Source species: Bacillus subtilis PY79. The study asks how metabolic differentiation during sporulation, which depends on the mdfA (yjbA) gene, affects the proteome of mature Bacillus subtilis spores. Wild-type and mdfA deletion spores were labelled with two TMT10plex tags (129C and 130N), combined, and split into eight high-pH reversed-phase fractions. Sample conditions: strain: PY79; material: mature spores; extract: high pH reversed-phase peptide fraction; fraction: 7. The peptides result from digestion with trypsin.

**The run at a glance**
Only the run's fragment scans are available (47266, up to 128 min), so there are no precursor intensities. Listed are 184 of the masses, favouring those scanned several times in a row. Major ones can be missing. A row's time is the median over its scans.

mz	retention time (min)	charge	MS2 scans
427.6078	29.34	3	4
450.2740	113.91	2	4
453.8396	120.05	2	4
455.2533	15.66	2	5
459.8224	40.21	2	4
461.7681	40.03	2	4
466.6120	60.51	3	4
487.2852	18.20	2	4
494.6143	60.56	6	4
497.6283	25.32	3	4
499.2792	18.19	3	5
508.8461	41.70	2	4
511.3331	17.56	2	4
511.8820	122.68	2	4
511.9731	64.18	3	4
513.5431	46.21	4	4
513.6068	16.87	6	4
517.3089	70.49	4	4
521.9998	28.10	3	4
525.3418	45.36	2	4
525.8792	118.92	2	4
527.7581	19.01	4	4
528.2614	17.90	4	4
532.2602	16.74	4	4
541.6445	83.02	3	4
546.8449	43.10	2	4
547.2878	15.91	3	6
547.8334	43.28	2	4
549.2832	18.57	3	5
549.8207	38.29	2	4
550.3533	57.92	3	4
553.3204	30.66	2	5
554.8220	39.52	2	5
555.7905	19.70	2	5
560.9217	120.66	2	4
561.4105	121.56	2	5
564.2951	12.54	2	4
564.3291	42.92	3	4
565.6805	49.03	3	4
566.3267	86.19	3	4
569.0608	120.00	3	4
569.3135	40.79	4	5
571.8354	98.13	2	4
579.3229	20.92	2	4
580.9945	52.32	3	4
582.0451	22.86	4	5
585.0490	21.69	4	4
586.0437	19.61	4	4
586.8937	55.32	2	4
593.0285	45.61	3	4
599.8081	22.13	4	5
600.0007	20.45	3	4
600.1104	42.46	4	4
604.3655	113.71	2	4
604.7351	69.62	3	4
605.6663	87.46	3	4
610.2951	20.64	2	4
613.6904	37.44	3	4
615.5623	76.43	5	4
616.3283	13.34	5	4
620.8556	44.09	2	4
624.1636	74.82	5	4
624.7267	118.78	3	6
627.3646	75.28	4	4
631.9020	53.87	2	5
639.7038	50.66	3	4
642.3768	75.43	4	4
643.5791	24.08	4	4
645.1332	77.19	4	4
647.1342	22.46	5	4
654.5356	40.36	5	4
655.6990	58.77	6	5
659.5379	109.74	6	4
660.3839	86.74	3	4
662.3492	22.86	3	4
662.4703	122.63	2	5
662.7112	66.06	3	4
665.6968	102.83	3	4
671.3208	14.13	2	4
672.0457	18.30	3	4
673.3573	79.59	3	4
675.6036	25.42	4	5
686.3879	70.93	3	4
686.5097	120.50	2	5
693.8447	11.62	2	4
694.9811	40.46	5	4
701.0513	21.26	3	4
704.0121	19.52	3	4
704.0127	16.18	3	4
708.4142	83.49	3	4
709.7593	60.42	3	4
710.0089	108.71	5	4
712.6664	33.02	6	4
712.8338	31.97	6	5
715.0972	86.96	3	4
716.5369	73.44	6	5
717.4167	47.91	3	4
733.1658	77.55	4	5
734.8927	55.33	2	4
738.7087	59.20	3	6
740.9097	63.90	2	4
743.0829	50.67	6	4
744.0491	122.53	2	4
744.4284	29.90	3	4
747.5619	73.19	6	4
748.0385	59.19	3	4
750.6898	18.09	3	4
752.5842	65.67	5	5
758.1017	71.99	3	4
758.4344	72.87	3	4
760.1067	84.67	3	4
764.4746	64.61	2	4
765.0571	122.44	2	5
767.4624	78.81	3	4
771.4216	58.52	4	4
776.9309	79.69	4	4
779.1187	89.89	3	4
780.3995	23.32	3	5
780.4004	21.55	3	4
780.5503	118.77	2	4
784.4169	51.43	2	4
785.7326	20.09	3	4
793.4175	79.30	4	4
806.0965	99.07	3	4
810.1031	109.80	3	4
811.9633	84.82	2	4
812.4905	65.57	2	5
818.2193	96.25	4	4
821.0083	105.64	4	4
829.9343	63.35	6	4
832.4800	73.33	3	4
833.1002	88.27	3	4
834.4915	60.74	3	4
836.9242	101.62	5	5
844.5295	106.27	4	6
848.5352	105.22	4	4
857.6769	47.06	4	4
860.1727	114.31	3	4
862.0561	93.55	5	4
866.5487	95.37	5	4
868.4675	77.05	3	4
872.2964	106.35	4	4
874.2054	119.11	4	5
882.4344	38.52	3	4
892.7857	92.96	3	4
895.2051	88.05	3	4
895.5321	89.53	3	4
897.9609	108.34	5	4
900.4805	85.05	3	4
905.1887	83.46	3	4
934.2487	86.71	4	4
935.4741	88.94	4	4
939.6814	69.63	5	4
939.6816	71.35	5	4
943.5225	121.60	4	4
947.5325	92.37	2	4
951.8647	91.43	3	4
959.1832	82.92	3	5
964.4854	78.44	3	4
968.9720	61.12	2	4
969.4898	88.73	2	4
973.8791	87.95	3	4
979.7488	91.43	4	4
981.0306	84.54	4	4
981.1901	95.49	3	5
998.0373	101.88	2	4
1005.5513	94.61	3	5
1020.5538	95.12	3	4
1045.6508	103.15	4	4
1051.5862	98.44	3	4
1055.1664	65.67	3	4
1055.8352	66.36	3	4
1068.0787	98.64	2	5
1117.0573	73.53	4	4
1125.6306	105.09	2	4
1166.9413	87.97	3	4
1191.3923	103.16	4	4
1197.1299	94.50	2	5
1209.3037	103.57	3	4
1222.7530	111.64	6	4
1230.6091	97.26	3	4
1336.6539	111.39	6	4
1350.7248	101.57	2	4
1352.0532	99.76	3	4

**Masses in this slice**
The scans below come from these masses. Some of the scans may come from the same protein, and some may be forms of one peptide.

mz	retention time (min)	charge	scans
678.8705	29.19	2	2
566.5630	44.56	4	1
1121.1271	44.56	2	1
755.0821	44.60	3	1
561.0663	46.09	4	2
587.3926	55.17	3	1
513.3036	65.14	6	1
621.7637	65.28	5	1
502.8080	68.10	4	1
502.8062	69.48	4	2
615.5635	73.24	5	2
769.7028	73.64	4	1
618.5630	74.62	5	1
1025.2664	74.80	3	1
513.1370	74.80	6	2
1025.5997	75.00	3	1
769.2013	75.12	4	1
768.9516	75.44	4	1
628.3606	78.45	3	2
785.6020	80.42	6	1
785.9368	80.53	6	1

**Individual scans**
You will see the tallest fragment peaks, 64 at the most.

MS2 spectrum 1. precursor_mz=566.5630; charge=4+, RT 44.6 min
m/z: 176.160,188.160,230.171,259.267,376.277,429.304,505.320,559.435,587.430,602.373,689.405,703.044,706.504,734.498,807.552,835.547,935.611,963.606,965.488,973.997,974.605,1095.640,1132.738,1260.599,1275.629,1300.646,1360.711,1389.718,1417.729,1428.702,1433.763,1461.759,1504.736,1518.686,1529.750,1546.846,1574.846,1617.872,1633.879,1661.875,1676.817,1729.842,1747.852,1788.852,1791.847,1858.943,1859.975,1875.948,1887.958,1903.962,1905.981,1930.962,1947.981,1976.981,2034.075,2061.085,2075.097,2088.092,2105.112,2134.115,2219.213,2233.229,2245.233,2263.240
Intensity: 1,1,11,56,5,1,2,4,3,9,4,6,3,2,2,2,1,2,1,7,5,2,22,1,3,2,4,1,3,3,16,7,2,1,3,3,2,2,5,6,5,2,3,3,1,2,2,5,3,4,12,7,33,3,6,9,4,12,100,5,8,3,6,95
Putative peptide: not identified

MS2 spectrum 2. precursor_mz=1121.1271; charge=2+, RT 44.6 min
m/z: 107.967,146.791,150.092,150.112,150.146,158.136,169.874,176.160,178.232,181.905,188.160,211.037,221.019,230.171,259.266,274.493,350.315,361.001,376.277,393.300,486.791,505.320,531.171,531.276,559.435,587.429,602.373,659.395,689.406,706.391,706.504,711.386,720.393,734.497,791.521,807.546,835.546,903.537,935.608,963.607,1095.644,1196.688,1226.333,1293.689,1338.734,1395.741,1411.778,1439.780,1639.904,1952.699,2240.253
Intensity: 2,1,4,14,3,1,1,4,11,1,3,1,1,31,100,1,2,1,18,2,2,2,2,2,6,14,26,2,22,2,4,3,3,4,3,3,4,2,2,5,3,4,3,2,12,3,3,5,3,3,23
Putative peptide: [+229.1629]-K[+229.1629]FTQC[+57.0215]TNTISPEK[+229.1629]
P(correct): 99%
Could also be: none close
Ions assigned:
376.277 → y1
505.320 → y2
602.373 → y3
689.406 → y4
903.537 → y6
587.429 → b1
734.497 → b2
835.546 → b3
963.607 → b4
1338.734 → b7
1439.780 → b8
720.393 → b8²⁺
1639.904 → b10
711.386 → b8-H2O²⁺
559.435 → a1
706.504 → a2
807.546 → a3
935.608 → a4
1411.778 → a8
230.171 → intact tag

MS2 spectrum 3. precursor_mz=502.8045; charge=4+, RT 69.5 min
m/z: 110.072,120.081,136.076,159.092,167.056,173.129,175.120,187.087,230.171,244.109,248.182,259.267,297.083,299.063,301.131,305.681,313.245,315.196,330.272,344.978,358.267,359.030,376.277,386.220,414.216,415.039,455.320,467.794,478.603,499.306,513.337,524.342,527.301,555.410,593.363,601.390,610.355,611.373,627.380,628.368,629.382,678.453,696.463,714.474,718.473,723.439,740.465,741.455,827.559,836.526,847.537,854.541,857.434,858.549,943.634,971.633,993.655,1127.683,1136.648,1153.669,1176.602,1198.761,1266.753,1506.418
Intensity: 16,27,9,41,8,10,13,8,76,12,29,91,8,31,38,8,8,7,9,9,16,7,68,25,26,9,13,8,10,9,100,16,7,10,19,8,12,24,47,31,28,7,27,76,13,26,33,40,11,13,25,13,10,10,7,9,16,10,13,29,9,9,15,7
Putative peptide: [+229.1629]-KPSSILGGWIINHK[+229.1629]
P(correct): 70%
Could also be: K[+229.1629]PSSILGGWIINHK[+229.1629] (20%)
Ions assigned (first sequence):
376.277 → y1
513.337 → y2
627.380 → y3
740.465 → y4
1153.669 → y8
1266.753 → y9
358.267 → b1
455.320 → b2
629.382 → b4
315.196 → b4²⁺
610.355 → y3-NH3
305.681 → y3-NH3²⁺
723.439 → y4-NH3
836.526 → y5-NH3
1136.648 → y8-NH3
524.342 → b3-H2O
611.373 → b4-H2O
330.272 → a1
601.390 → a4
301.131 → internal GGW
414.216 → internal LGGW
527.301 → internal WIIN
110.072 → imm(H)
159.092 → imm(W)
230.171 → intact tag

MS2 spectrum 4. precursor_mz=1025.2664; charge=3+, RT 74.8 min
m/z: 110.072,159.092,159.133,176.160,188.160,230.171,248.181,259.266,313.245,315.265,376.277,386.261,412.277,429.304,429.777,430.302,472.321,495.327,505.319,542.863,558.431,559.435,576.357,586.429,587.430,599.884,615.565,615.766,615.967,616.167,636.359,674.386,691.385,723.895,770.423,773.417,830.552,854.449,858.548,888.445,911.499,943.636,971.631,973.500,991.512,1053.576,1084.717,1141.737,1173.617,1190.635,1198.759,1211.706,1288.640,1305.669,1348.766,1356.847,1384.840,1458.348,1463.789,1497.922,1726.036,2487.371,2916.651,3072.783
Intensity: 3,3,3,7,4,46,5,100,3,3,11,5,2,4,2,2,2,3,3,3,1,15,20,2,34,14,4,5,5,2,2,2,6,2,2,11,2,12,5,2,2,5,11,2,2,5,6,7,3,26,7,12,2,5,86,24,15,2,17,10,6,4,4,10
Putative peptide: [+229.1629]-K[+229.1629]PSSILGGWIIN[+0.9840]HK[+229.1629]YDAEK[+229.1629]
P(correct): 99%
Could also be: none close
Ions assigned:
376.277 → y1
505.319 → y2
576.357 → y3
691.385 → y4
854.449 → y5
1211.706 → y6
1348.766 → y7
1463.789 → y8
2487.371 → y18
587.430 → b1
386.261 → b3²⁺
858.548 → b4
429.777 → b4²⁺
971.631 → b5
1084.717 → b6
542.863 → b6²⁺
1141.737 → b7
1198.759 → b8
599.884 → b8²⁺
1384.840 → b9
1497.922 → b10
1726.036 → b12
559.435 → a1
830.552 → a4
943.636 → a5
1356.847 → a9
495.327 → internal HK[+229.1629]
636.359 → internal K[+229.1629]YD
773.417 → internal N[+0.9840]HK[+229.1629]Y
110.072 → imm(H)
159.092 → imm(W)
230.171 → intact tag

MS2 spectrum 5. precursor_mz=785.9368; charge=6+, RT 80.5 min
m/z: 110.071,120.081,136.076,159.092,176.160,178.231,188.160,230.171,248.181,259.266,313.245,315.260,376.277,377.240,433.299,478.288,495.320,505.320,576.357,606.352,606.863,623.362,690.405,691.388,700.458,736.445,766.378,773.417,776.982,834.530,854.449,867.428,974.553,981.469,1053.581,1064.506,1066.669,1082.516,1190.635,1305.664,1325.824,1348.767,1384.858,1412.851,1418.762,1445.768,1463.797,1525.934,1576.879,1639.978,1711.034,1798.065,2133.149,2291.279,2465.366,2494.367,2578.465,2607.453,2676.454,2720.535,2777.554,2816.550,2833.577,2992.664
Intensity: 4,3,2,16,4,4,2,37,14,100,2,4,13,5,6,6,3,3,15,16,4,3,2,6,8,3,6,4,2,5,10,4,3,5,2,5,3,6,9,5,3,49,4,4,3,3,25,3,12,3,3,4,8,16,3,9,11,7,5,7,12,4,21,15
Putative peptide: [+229.1629]-FTQC[+57.0215]TNTISPEK[+229.1629]K[+229.1629]PSSILGGWIIN[+0.9840]HK[+229.1629]YDAEK[+229.1629] picked at isotope +1
P(correct): 90%
Could also be: none close
Ions assigned:
376.277 → y1
505.320 → y2
576.357 → y3
691.388 → y4
854.449 → y5
1348.767 → y7
1463.797 → y8
1576.879 → y9
377.240 → b1
478.288 → b2
606.352 → b3
766.378 → b4
867.428 → b5
981.469 → b6
1082.516 → b7
2494.367 → b16
2607.453 → b17
2720.535 → b18
2777.554 → b19
1064.506 → b7-H2O
2816.550 → b20-H2O
773.417 → internal N[+0.9840]HK[+229.1629]Y
110.071 → imm(H)
120.081 → imm(F)
136.076 → imm(Y)
159.092 → imm(W)
230.171 → intact tag

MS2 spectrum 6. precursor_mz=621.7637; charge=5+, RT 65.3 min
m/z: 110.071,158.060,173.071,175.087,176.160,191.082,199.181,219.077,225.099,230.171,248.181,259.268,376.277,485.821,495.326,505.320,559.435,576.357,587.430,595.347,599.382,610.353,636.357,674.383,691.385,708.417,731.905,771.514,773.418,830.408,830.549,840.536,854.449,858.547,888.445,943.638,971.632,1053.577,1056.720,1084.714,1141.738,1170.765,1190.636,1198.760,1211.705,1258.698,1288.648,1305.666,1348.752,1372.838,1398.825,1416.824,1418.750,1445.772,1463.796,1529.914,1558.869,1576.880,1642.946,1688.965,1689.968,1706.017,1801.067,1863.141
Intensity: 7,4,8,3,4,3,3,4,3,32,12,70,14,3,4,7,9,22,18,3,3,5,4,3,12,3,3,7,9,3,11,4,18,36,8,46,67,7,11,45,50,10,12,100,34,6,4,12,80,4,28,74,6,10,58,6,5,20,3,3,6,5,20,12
Relative to scan 4, the neutral mass is about 31.00 Da heavier. Recurring here: scan 4's b7, b8, y1, y2, y3, y4, y5 and y6.
Putative peptide: [+229.1629]-K[+229.1629]PSSILGGW[+31.9898]IINHK[+229.1629]YDAEK[+229.1629]
P(correct): 90%
Could also be: none close
Ions assigned:
376.277 → y1
505.320 → y2
576.357 → y3
691.385 → y4
854.449 → y5
1211.705 → y6
731.905 → y8²⁺
1688.965 → y10
636.357 → y11³⁺
587.430 → b1
771.514 → b3
858.547 → b4
971.632 → b5
1084.714 → b6
1141.738 → b7
1198.760 → b8
1416.824 → b9
1529.914 → b10
1445.772 → y8-NH3
1558.869 → y9-NH3
840.536 → b4-H2O
1398.825 → b9-H2O
559.435 → a1
830.549 → a4
943.638 → a5
1056.720 → a6
1170.765 → a8
495.326 → internal HK[+229.1629]
773.418 → internal HK[+229.1629]YD
110.071 → imm(H)
230.171 → intact tag
1689.968 → y10 M+1

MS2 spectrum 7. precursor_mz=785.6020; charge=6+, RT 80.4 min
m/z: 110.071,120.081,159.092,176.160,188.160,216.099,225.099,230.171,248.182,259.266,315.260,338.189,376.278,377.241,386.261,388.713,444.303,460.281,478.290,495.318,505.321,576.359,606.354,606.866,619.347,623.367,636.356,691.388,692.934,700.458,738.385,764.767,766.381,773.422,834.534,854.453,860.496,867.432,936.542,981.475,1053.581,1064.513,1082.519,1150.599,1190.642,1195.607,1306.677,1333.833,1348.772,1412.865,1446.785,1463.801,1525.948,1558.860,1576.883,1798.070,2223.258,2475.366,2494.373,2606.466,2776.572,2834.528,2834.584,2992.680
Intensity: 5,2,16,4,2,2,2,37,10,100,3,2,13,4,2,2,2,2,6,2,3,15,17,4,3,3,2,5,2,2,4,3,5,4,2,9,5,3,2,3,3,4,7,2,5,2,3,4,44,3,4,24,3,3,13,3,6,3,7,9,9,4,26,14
Relative to scan 6, the neutral mass is about 1603.79 Da heavier. The peaks in common include scan 6's y1, y2, y3, y4 and y5.
Putative peptide: [+229.1629]-FTQC[+57.0215]TNTISPEK[+229.1629]K[+229.1629]PSSILGGWIINHK[+229.1629]YDAEK[+229.1629]
P(correct): 90%
Could also be: none close
Ions assigned:
376.278 → y1
505.321 → y2
576.359 → y3
691.388 → y4
854.453 → y5
1348.772 → y7
377.241 → b1
478.290 → b2
606.354 → b3
766.381 → b4
867.432 → b5
981.475 → b6
1082.519 → b7
1195.607 → b8
2223.258 → b13
2494.373 → b16
2834.584 → b20
1558.860 → y9-NH3
460.281 → b2-H2O
1064.513 → b7-H2O
738.385 → a4
636.356 → internal K[+229.1629]YD
773.422 → internal HK[+229.1629]YD
110.071 → imm(H)
120.081 → imm(F)
159.092 → imm(W)
230.171 → intact tag

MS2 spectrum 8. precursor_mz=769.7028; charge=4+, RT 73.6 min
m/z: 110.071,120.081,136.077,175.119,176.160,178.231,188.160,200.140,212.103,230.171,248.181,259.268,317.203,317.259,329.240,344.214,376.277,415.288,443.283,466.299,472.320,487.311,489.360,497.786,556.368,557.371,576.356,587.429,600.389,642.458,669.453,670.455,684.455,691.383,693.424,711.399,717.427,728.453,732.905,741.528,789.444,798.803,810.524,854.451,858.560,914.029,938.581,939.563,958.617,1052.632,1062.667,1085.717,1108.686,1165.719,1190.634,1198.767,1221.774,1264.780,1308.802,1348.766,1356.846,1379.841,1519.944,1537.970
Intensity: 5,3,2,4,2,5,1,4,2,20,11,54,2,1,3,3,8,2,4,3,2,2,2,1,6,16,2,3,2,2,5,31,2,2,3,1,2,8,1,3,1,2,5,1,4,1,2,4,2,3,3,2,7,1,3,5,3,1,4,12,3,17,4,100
Putative peptide: [+229.1629]-K[+229.1629]PSSILGGWIIN[+0.9840]HK[+229.1629]YDAEK[+229.1629] picked at isotope +2
P(correct): 80%
Could also be: [+229.1629]-K[+229.1629]PSSILGGWIINHK[+229.1629]YDAEK[+229.1629] picked at isotope +3 (10%)
Ions assigned (first sequence):
376.277 → y1
576.356 → y3
691.383 → y4
854.451 → y5
1348.766 → y7
587.429 → b1
1198.767 → b8
487.311 → y2-H2O
110.071 → imm(H)
136.077 → imm(Y)
230.171 → intact tag

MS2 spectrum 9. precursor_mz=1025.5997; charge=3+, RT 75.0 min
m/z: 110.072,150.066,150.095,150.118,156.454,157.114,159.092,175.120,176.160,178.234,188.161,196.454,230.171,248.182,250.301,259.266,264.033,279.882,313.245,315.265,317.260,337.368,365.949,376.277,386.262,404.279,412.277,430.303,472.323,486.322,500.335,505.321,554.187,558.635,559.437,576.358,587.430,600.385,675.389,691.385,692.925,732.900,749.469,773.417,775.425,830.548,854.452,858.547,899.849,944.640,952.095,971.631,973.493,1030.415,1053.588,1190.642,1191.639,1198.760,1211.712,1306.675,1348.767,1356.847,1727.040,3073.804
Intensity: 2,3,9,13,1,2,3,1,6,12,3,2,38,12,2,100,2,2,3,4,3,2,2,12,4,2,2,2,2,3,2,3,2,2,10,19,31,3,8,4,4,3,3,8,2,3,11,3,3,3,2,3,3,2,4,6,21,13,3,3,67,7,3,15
Putative peptide: [+229.1629]-K[+229.1629]PSSILGGWIIN[+0.9840]HK[+229.1629]YDAEK[+229.1629] picked at isotope +1
P(correct): 85%
Could also be: [+229.1629]-K[+229.1629]PSSILGGWIINHK[+229.1629]YDAEK[+229.1629] picked at isotope +2 (5%)
Ions assigned (first sequence):
376.277 → y1
505.321 → y2
576.358 → y3
691.385 → y4
854.452 → y5
1211.712 → y6
1348.767 → y7
587.430 → b1
386.262 → b3²⁺
858.547 → b4
971.631 → b5
486.322 → b5²⁺
1198.760 → b8
692.925 → b9²⁺
749.469 → b10²⁺
559.437 → a1
830.548 → a4
3073.804 → precursor
773.417 → internal N[+0.9840]HK[+229.1629]Y
110.072 → imm(H)
159.092 → imm(W)
230.171 → intact tag

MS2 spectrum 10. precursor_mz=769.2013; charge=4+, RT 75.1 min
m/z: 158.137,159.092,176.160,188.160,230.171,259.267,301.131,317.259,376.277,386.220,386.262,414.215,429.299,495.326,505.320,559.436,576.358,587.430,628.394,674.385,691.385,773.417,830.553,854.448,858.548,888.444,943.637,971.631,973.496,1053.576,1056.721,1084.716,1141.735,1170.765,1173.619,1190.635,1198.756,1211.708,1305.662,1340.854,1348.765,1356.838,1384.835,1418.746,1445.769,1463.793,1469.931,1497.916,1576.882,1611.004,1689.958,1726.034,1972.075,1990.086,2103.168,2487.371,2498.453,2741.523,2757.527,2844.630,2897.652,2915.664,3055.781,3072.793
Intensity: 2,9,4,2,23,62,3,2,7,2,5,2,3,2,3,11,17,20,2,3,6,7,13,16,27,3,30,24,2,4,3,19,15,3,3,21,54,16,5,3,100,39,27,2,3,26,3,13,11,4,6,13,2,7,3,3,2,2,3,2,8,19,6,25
Same neutral mass as scan 4, at another charge and at about the same time. The peaks in common include that scan's y2, y3, y4, y5, y6, y7, y8 and y18.
Putative peptide: [+229.1629]-K[+229.1629]PSSILGGWIIN[+0.9840]HK[+229.1629]YDAEK[+229.1629]
P(correct): 99%
Could also be: none close
Ions assigned:
376.277 → y1
505.320 → y2
576.358 → y3
691.385 → y4
854.448 → y5
1211.708 → y6
1348.765 → y7
1463.793 → y8
1576.882 → y9
1689.958 → y10
1990.086 → y13
2103.168 → y14
2487.371 → y18
587.430 → b1
386.262 → b3²⁺
858.548 → b4
971.631 → b5
1084.716 → b6
1141.735 → b7
1198.756 → b8
1384.835 → b9
1497.916 → b10
1611.004 → b11
1726.034 → b12
2498.453 → b16
1972.075 → y13-H2O
559.436 → a1
830.553 → a4
943.637 → a5
1056.721 → a6
1170.765 → a8
1356.838 → a9
1469.931 → a10
301.131 → internal GGW
414.215 → internal LGGW
495.326 → internal HK[+229.1629]
773.417 → internal N[+0.9840]HK[+229.1629]Y
159.092 → imm(W)
230.171 → intact tag

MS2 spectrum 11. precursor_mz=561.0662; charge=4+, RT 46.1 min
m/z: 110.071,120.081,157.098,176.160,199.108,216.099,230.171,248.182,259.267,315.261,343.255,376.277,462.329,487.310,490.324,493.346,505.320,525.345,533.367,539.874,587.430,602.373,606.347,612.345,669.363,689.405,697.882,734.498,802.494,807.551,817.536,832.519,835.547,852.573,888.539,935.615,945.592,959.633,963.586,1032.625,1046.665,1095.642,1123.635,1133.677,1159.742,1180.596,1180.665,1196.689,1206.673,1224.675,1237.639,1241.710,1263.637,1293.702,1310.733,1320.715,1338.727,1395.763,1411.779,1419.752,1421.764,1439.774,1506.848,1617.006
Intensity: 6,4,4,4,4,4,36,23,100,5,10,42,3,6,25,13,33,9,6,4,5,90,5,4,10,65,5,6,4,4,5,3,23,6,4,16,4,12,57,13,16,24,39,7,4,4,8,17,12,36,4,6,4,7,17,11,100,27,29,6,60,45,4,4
The same neutral mass as scan 2, at another charge, but 2 min later. Shared peaks include scan 2's b2, b3, b7, b8, y1, y2, y3 and y4.
Putative peptide: [+229.1629]-K[+229.1629]FTQC[+57.0215]TNTISPEK[+229.1629]
P(correct): 99%
Could also be: none close
Ions assigned:
376.277 → y1
505.320 → y2
602.373 → y3
689.405 → y4
802.494 → y5
587.430 → b1
734.498 → b2
835.547 → b3
1123.635 → b5
1224.675 → b6
1338.727 → b7
1439.774 → b8
487.310 → y2-H2O
817.536 → b3-H2O
945.592 → b4-H2O
1206.673 → b6-H2O
1320.715 → b7-H2O
1421.764 → b8-H2O
807.551 → a3
1095.642 → a5
1196.689 → a6
1310.733 → a7
1411.779 → a8
216.099 → internal TN
120.081 → imm(F)
230.171 → intact tag

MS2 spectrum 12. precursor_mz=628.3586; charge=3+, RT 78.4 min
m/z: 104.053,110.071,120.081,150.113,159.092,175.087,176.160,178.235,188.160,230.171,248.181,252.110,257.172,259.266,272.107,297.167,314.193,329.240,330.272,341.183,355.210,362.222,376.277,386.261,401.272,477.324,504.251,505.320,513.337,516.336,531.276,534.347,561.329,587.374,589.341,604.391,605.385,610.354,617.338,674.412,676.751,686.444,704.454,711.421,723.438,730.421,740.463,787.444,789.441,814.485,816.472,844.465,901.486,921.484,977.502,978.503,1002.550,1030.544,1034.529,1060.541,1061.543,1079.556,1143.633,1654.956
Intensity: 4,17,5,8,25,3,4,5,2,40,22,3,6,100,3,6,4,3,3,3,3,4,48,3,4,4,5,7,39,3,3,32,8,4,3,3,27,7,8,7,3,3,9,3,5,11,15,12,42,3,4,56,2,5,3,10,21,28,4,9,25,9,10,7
Putative peptide: no reliable match
Seems to contain ions of: [+229.1629]-VMTLDMGTVVAGTK[+229.1629], 3+, precursor 627.69. Ions: y1 376.277, y2 477.324, y3 534.347, b3 561.329, y4 605.385, b4 674.412, y5 704.454, b5 789.441, b7 977.502

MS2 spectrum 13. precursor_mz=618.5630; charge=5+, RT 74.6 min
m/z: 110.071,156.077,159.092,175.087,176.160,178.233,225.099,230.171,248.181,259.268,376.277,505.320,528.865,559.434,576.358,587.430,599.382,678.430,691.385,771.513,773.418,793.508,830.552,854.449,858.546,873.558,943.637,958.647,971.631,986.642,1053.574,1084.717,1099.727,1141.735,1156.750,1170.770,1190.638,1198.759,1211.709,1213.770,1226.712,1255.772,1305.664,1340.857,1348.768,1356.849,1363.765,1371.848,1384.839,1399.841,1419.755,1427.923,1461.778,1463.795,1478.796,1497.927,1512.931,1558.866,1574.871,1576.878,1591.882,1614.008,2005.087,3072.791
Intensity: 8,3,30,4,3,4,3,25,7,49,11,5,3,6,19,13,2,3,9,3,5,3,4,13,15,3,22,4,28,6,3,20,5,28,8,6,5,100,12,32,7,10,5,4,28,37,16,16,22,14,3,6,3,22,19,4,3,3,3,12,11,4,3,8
Against scan 4, this peptide measures about 15.00 Da heavier. Shared peaks include scan 4's b9, b10, y1, y2, y3, y4, y5 and y6. Moved by the same mass: that scan's y8 to 1478.796.
Putative peptide: [+229.1629]-K[+229.1629]PSSILGGWIINH[+15.9949]K[+229.1629]YDAEK[+229.1629]
P(correct): 70%
Could also be: none close
Ions assigned:
376.277 → y1
505.320 → y2
576.358 → y3
691.385 → y4
854.449 → y5
1211.709 → y6
1478.796 → y8
1591.882 → y9
2005.087 → y13
587.430 → b1
771.513 → b3
858.546 → b4
971.631 → b5
1084.717 → b6
1141.735 → b7
1198.759 → b8
1384.839 → b9
1497.927 → b10
1461.778 → y8-NH3
1574.871 → y9-NH3
1348.768 → b18-NH3²⁺
559.434 → a1
830.552 → a4
943.637 → a5
1170.770 → a8
1356.849 → a9
110.071 → imm(H)
159.092 → imm(W)
230.171 → intact tag

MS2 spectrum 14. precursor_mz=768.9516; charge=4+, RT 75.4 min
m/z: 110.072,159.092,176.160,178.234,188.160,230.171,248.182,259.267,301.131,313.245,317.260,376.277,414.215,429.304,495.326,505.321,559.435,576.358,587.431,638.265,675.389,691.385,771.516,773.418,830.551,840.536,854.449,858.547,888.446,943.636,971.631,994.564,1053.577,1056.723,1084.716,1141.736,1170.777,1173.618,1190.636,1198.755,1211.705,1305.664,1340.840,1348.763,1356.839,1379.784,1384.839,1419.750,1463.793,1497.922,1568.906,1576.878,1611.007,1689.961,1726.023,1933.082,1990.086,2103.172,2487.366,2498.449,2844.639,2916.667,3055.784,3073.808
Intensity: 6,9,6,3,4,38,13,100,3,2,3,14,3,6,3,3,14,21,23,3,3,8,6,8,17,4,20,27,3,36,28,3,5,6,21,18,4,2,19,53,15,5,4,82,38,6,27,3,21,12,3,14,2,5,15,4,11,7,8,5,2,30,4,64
Against scan 10, the neutral mass is about 1.00 Da lighter. Recurring here: that scan's b11, y1, y2, y3, y4, y5, y6 and y7.
Putative peptide: [+229.1629]-K[+229.1629]PSSILGGWIINHK[+229.1629]YDAEK[+229.1629]
P(correct): 90%
Could also be: none close
Ions assigned:
376.277 → y1
505.321 → y2
576.358 → y3
691.385 → y4
854.449 → y5
1211.705 → y6
1348.763 → y7
587.431 → b1
771.516 → b3
858.547 → b4
971.631 → b5
1084.716 → b6
1141.736 → b7
1198.755 → b8
1384.839 → b9
1497.922 → b10
1611.007 → b11
840.536 → b4-H2O
559.435 → a1
830.551 → a4
943.636 → a5
1056.723 → a6
1356.839 → a9
301.131 → internal GGW
414.215 → internal LGGW
495.326 → internal HK[+229.1629]
773.418 → internal HK[+229.1629]YD
110.072 → imm(H)
159.092 → imm(W)
230.171 → intact tag

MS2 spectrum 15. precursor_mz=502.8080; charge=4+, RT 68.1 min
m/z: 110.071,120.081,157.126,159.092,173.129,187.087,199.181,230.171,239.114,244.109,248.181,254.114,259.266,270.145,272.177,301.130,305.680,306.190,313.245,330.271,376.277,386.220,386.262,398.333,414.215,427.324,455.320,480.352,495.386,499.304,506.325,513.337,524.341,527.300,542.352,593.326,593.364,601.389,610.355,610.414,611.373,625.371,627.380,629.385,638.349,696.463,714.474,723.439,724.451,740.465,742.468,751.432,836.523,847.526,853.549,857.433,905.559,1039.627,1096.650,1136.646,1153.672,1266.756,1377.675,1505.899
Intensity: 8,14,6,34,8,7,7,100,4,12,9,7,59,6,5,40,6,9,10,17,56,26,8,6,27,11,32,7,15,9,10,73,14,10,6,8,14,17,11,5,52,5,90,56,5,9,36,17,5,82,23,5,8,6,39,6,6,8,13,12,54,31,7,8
Putative peptide: [+229.1629]-KPSSILGGWIINHK[+229.1629]
P(correct): 90%
Could also be: K[+229.1629]PSSILGGWIINHK[+229.1629] (10%)
Ions assigned (first sequence):
376.277 → y1
513.337 → y2
627.380 → y3
740.465 → y4
853.549 → y5
1039.627 → y6
1096.650 → y7
1153.672 → y8
1266.756 → y9
455.320 → b2
542.352 → b3
629.385 → b4
742.468 → b5
610.355 → y3-NH3
305.680 → y3-NH3²⁺
723.439 → y4-NH3
836.523 → y5-NH3
1136.646 → y8-NH3
625.371 → y9-NH3²⁺
524.341 → b3-H2O
611.373 → b4-H2O
306.190 → b4-H2O²⁺
724.451 → b5-H2O
330.271 → a1
427.324 → a2
601.389 → a4
714.474 → a5
244.109 → internal GW
301.130 → internal GGW
414.215 → internal LGGW
527.300 → internal WIIN
110.071 → imm(H)
159.092 → imm(W)
230.171 → intact tag

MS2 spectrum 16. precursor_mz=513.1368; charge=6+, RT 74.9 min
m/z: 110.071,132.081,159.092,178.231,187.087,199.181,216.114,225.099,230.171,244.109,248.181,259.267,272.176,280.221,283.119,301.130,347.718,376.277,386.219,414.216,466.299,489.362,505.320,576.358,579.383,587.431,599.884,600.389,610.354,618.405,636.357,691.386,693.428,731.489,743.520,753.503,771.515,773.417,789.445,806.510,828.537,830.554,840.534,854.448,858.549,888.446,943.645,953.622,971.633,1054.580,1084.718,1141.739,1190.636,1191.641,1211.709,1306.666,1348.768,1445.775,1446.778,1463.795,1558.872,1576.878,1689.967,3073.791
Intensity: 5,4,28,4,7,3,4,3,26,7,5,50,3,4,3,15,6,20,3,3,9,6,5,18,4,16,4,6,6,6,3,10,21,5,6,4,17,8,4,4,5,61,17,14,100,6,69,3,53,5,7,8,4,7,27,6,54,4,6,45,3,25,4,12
Same neutral mass as scan 4, in a different charge state and at about the same time. The peaks in common include that scan's y1, y2, y3, y4, y5, y6, y7 and y8.
Putative peptide: [+229.1629]-K[+229.1629]PSSILGGWIIN[+0.9840]HK[+229.1629]YDAEK[+229.1629]
P(correct): 98%
Could also be: none close
Ions assigned:
376.277 → y1
505.320 → y2
576.358 → y3
691.386 → y4
854.448 → y5
1211.709 → y6
1348.768 → y7
1463.795 → y8
1576.878 → y9
1689.967 → y10
587.431 → b1
771.515 → b3
858.549 → b4
971.633 → b5
1084.718 → b6
1141.739 → b7
599.884 → b8²⁺
1445.775 → y8-H2O
1446.778 → y8-NH3
1558.872 → y9-H2O
753.503 → b3-H2O
840.534 → b4-H2O
953.622 → b5-H2O
743.520 → a3
830.554 → a4
3073.791 → precursor
216.114 → internal GW-CO
244.109 → internal GW
301.130 → internal GGW
414.216 → internal LGGW
610.354 → internal N[+0.9840]HK[+229.1629]
636.357 → internal K[+229.1629]YD
773.417 → internal N[+0.9840]HK[+229.1629]Y
110.071 → imm(H)
159.092 → imm(W)
230.171 → intact tag
600.389 → b8²⁺ M+1

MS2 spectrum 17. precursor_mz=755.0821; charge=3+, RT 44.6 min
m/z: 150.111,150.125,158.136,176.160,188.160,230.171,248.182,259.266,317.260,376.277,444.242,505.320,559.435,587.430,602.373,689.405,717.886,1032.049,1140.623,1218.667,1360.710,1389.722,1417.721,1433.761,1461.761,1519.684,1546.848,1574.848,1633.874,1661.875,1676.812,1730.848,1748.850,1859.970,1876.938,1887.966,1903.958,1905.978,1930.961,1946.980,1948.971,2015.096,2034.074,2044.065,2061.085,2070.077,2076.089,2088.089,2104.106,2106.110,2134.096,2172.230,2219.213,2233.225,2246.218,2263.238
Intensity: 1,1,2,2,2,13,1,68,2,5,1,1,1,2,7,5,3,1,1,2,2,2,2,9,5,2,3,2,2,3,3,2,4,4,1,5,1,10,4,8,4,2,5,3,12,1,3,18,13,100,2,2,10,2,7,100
Putative peptide: unidentified

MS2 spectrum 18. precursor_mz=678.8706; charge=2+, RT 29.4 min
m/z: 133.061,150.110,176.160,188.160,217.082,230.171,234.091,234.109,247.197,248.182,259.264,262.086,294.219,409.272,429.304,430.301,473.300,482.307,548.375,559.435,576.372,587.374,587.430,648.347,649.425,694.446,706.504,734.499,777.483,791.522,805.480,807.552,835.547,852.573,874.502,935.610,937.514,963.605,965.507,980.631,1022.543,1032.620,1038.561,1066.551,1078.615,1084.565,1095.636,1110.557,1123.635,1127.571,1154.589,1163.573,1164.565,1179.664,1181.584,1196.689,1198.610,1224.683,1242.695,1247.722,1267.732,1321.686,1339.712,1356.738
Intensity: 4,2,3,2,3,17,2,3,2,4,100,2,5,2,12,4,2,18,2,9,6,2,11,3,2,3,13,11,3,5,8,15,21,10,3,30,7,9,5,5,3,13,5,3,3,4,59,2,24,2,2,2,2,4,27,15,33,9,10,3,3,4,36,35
Compared with scan 11, this peptide measures about 884.51 Da lighter. Recurring here: that scan's b1, b2, b3, b5 and b6.
Putative peptide: [+229.1629]-K[+229.1629]FTQC[+57.0215]TN
P(correct): 98%
Could also be: none close
Ions assigned:
133.061 → y1
234.109 → y2
587.430 → b1
734.499 → b2
835.547 → b3
963.605 → b4
482.307 → b4²⁺
1123.635 → b5
1224.683 → b6
217.082 → y2-NH3
473.300 → b4-H2O²⁺
559.435 → a1
706.504 → a2
807.552 → a3
935.610 → a4
1095.636 → a5
1196.689 → a6
1356.738 → precursor
230.171 → intact tag

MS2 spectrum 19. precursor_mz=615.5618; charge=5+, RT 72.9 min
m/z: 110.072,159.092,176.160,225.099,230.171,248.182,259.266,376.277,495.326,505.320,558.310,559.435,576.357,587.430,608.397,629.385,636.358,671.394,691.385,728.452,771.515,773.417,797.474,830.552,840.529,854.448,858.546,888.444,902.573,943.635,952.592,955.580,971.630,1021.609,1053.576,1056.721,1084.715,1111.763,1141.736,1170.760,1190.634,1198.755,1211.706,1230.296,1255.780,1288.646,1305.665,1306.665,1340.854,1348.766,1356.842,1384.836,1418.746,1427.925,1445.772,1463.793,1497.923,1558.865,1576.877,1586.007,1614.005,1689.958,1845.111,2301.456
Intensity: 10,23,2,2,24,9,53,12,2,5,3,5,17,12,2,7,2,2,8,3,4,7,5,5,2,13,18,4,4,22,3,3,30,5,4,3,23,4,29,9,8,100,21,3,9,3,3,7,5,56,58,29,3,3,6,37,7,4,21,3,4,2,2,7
Same neutral mass as scan 10, at another charge, but 2 min earlier. The peaks in common include that scan's y3, y4, y5, y6, y7, y8, y9 and y10.
Putative peptide: [+229.1629]-K[+229.1629]PSSILGGWIIN[+0.9840]HK[+229.1629]YDAEK[+229.1629]
P(correct): 95%
Could also be: none close
Ions assigned:
376.277 → y1
505.320 → y2
576.357 → y3
691.385 → y4
854.448 → y5
1211.706 → y6
1348.766 → y7
1463.793 → y8
1576.877 → y9
1689.958 → y10
587.430 → b1
771.515 → b3
858.546 → b4
971.630 → b5
1084.715 → b6
1141.736 → b7
1198.755 → b8
1384.836 → b9
1497.923 → b10
1445.772 → y8-H2O
1558.865 → y9-H2O
840.529 → b4-H2O
559.435 → a1
830.552 → a4
943.635 → a5
1056.721 → a6
1170.760 → a8
1356.842 → a9
495.326 → internal HK[+229.1629]
636.358 → internal K[+229.1629]YD
773.417 → internal N[+0.9840]HK[+229.1629]Y
110.072 → imm(H)
159.092 → imm(W)
230.171 → intact tag

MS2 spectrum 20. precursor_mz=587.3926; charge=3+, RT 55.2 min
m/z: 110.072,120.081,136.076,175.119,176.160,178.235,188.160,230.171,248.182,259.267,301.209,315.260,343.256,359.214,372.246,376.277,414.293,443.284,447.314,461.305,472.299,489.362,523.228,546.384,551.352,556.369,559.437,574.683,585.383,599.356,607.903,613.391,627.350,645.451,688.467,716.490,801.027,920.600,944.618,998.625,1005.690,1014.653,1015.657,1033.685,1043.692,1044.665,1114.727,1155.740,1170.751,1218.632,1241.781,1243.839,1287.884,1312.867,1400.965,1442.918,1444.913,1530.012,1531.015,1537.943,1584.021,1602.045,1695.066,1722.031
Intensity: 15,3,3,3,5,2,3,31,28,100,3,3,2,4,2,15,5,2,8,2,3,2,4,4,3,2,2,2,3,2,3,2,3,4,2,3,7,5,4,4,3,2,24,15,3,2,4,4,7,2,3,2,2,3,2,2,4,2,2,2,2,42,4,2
Putative peptide: [+229.1629]-EIITK[+229.1629]AVVAK[+229.1629] picked at isotope +1
P(correct): 90%
Could also be: none close
Ions assigned:
376.277 → y1
447.314 → y2
546.384 → y3
645.451 → y4
716.490 → y5
1287.884 → y8
1400.965 → y9
359.214 → b1
472.299 → b2
585.383 → b3
1043.692 → b5
1114.727 → b6
1312.867 → b8
230.171 → intact tag

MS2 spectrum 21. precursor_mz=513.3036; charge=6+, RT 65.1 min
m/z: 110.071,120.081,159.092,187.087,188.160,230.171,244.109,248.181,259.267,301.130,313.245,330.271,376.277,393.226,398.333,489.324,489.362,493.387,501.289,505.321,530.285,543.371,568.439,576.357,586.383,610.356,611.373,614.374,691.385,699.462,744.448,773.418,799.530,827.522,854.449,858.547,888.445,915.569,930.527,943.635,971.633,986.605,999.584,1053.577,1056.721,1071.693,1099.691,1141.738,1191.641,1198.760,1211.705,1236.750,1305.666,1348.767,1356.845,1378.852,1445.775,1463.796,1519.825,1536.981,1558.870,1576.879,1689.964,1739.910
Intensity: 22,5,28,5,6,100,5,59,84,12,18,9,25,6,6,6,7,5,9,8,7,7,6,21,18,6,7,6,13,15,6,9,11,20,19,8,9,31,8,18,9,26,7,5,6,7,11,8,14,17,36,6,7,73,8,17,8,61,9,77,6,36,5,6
Putative peptide: [+229.1629]-K[+229.1629]PSSILGGWIIN[+0.9840]HK[+229.1629]YDAEK[+229.1629] picked at isotope +1
P(correct): 90%
Could also be: none close
Ions assigned:
376.277 → y1
505.321 → y2
576.357 → y3
691.385 → y4
854.449 → y5
1211.705 → y6
1348.767 → y7
1463.796 → y8
1576.879 → y9
1689.964 → y10
858.547 → b4
971.633 → b5
1141.738 → b7
1198.760 → b8
1445.775 → y8-H2O
1558.870 → y9-H2O
943.635 → a5
301.130 → internal GGW
610.356 → internal N[+0.9840]HK[+229.1629]
773.418 → internal N[+0.9840]HK[+229.1629]Y
110.071 → imm(H)
159.092 → imm(W)
230.171 → intact tag

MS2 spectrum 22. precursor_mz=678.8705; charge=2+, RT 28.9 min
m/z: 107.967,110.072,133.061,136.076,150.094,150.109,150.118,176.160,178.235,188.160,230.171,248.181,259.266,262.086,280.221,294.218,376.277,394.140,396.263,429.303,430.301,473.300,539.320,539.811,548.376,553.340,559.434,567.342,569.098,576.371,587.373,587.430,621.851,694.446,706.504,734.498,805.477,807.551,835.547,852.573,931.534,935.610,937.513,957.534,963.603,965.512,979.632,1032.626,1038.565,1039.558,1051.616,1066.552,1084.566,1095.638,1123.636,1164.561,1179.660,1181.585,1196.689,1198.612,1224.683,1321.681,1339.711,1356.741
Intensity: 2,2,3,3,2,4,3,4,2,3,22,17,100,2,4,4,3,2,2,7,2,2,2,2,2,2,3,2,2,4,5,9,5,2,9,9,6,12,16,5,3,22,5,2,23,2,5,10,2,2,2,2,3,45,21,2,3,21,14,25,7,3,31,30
The same precursor as scan 18. Recurring here: that scan's b1, b2, b3, b4, b5, b6 and y1.
Putative peptide: [+229.1629]-K[+229.1629]FTQC[+57.0215]TN
P(correct): 95%
Could also be: none close
Ions assigned:
133.061 → y1
394.140 → y3
587.430 → b1
734.498 → b2
835.547 → b3
963.603 → b4
1123.636 → b5
1224.683 → b6
473.300 → b4-H2O²⁺
559.434 → a1
706.504 → a2
807.551 → a3
935.610 → a4
1095.638 → a5
1196.689 → a6
1356.741 → precursor
230.171 → intact tag

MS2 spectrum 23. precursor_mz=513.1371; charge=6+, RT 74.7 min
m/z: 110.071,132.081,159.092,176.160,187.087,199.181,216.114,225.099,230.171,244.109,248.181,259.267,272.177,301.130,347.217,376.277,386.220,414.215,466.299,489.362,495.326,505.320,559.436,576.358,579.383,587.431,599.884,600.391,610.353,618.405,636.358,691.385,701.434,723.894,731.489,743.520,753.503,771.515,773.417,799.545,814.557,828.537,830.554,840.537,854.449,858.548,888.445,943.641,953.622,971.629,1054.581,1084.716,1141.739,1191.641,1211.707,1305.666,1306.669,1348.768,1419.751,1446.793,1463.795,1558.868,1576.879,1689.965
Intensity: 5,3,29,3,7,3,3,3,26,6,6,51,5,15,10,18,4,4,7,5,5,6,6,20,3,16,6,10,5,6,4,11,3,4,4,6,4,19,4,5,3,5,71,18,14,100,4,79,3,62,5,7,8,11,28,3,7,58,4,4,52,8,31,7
Same neutral mass as scan 4, in a different charge state and at about the same time. Recurring here: that scan's y1, y2, y3, y4, y5, y6, y7 and y8.
Putative peptide: [+229.1629]-K[+229.1629]PSSILGGWIIN[+0.9840]HK[+229.1629]YDAEK[+229.1629]
P(correct): 98%
Could also be: none close
Ions assigned:
376.277 → y1
505.320 → y2
576.358 → y3
691.385 → y4
854.449 → y5
1211.707 → y6
1348.768 → y7
1463.795 → y8
1576.879 → y9
1689.965 → y10
587.431 → b1
771.515 → b3
858.548 → b4
971.629 → b5
1084.716 → b6
1141.739 → b7
599.884 → b8²⁺
723.894 → y8-NH3²⁺
1558.868 → y9-H2O
753.503 → b3-H2O
840.537 → b4-H2O
953.622 → b5-H2O
559.436 → a1
743.520 → a3
830.554 → a4
943.641 → a5
216.114 → internal GW-CO
244.109 → internal GW
301.130 → internal GGW
414.215 → internal LGGW
495.326 → internal HK[+229.1629]
610.353 → internal N[+0.9840]HK[+229.1629]
636.358 → internal K[+229.1629]YD
773.417 → internal N[+0.9840]HK[+229.1629]Y
110.071 → imm(H)
159.092 → imm(W)
230.171 → intact tag

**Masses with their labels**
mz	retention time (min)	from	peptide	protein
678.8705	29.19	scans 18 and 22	[+229.1629]-K[+229.1629]FTQC[+57.0215]TN	cotE
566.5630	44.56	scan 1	unknown	-
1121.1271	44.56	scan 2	[+229.1629]-K[+229.1629]FTQC[+57.0215]TNTISPEK[+229.1629]	cotE
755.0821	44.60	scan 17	unknown	-
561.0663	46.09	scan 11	[+229.1629]-K[+229.1629]FTQC[+57.0215]TNTISPEK[+229.1629]	cotE
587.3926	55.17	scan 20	[+229.1629]-EIITK[+229.1629]AVVAK[+229.1629] picked at isotope +1	cotE
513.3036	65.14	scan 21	[+229.1629]-K[+229.1629]PSSILGGWIIN[+0.9840]HK[+229.1629]YDAEK[+229.1629] picked at isotope +1	cotE
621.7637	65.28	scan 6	[+229.1629]-K[+229.1629]PSSILGGW[+31.9898]IINHK[+229.1629]YDAEK[+229.1629]	cotE
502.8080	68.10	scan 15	[+229.1629]-KPSSILGGWIINHK[+229.1629] (site uncertain)	cotE
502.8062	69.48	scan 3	[+229.1629]-KPSSILGGWIINHK[+229.1629] (site uncertain)	cotE
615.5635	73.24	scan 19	[+229.1629]-K[+229.1629]PSSILGGWIIN[+0.9840]HK[+229.1629]YDAEK[+229.1629]	cotE
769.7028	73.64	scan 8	[+229.1629]-K[+229.1629]PSSILGGWIIN[+0.9840]HK[+229.1629]YDAEK[+229.1629] picked at isotope +2 (uncertain)	cotE
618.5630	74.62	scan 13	[+229.1629]-K[+229.1629]PSSILGGWIINH[+15.9949]K[+229.1629]YDAEK[+229.1629] (uncertain)	cotE, if the peptide is right
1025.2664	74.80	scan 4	[+229.1629]-K[+229.1629]PSSILGGWIIN[+0.9840]HK[+229.1629]YDAEK[+229.1629]	cotE
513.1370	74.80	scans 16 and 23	[+229.1629]-K[+229.1629]PSSILGGWIIN[+0.9840]HK[+229.1629]YDAEK[+229.1629]	cotE
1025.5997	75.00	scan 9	[+229.1629]-K[+229.1629]PSSILGGWIIN[+0.9840]HK[+229.1629]YDAEK[+229.1629] picked at isotope +1	cotE
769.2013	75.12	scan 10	[+229.1629]-K[+229.1629]PSSILGGWIIN[+0.9840]HK[+229.1629]YDAEK[+229.1629]	cotE
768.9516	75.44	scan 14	[+229.1629]-K[+229.1629]PSSILGGWIINHK[+229.1629]YDAEK[+229.1629]	cotE
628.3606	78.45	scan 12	unknown	-
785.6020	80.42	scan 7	[+229.1629]-FTQC[+57.0215]TNTISPEK[+229.1629]K[+229.1629]PSSILGGWIINHK[+229.1629]YDAEK[+229.1629]	cotE
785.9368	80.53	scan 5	[+229.1629]-FTQC[+57.0215]TNTISPEK[+229.1629]K[+229.1629]PSSILGGWIIN[+0.9840]HK[+229.1629]YDAEK[+229.1629] picked at isotope +1	cotE

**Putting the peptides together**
- Scans 2, 3, 4, 5, 6, 7, 8, 9, 10, 11, 14, 15, 16, 18, 19, 20, 21, 22 and 23: 6 peptides of Spore coat protein E (cotE, P14016). These scans cover residues 6-15 and 18-49 of its 181 residues. Scan 13 may belong here too.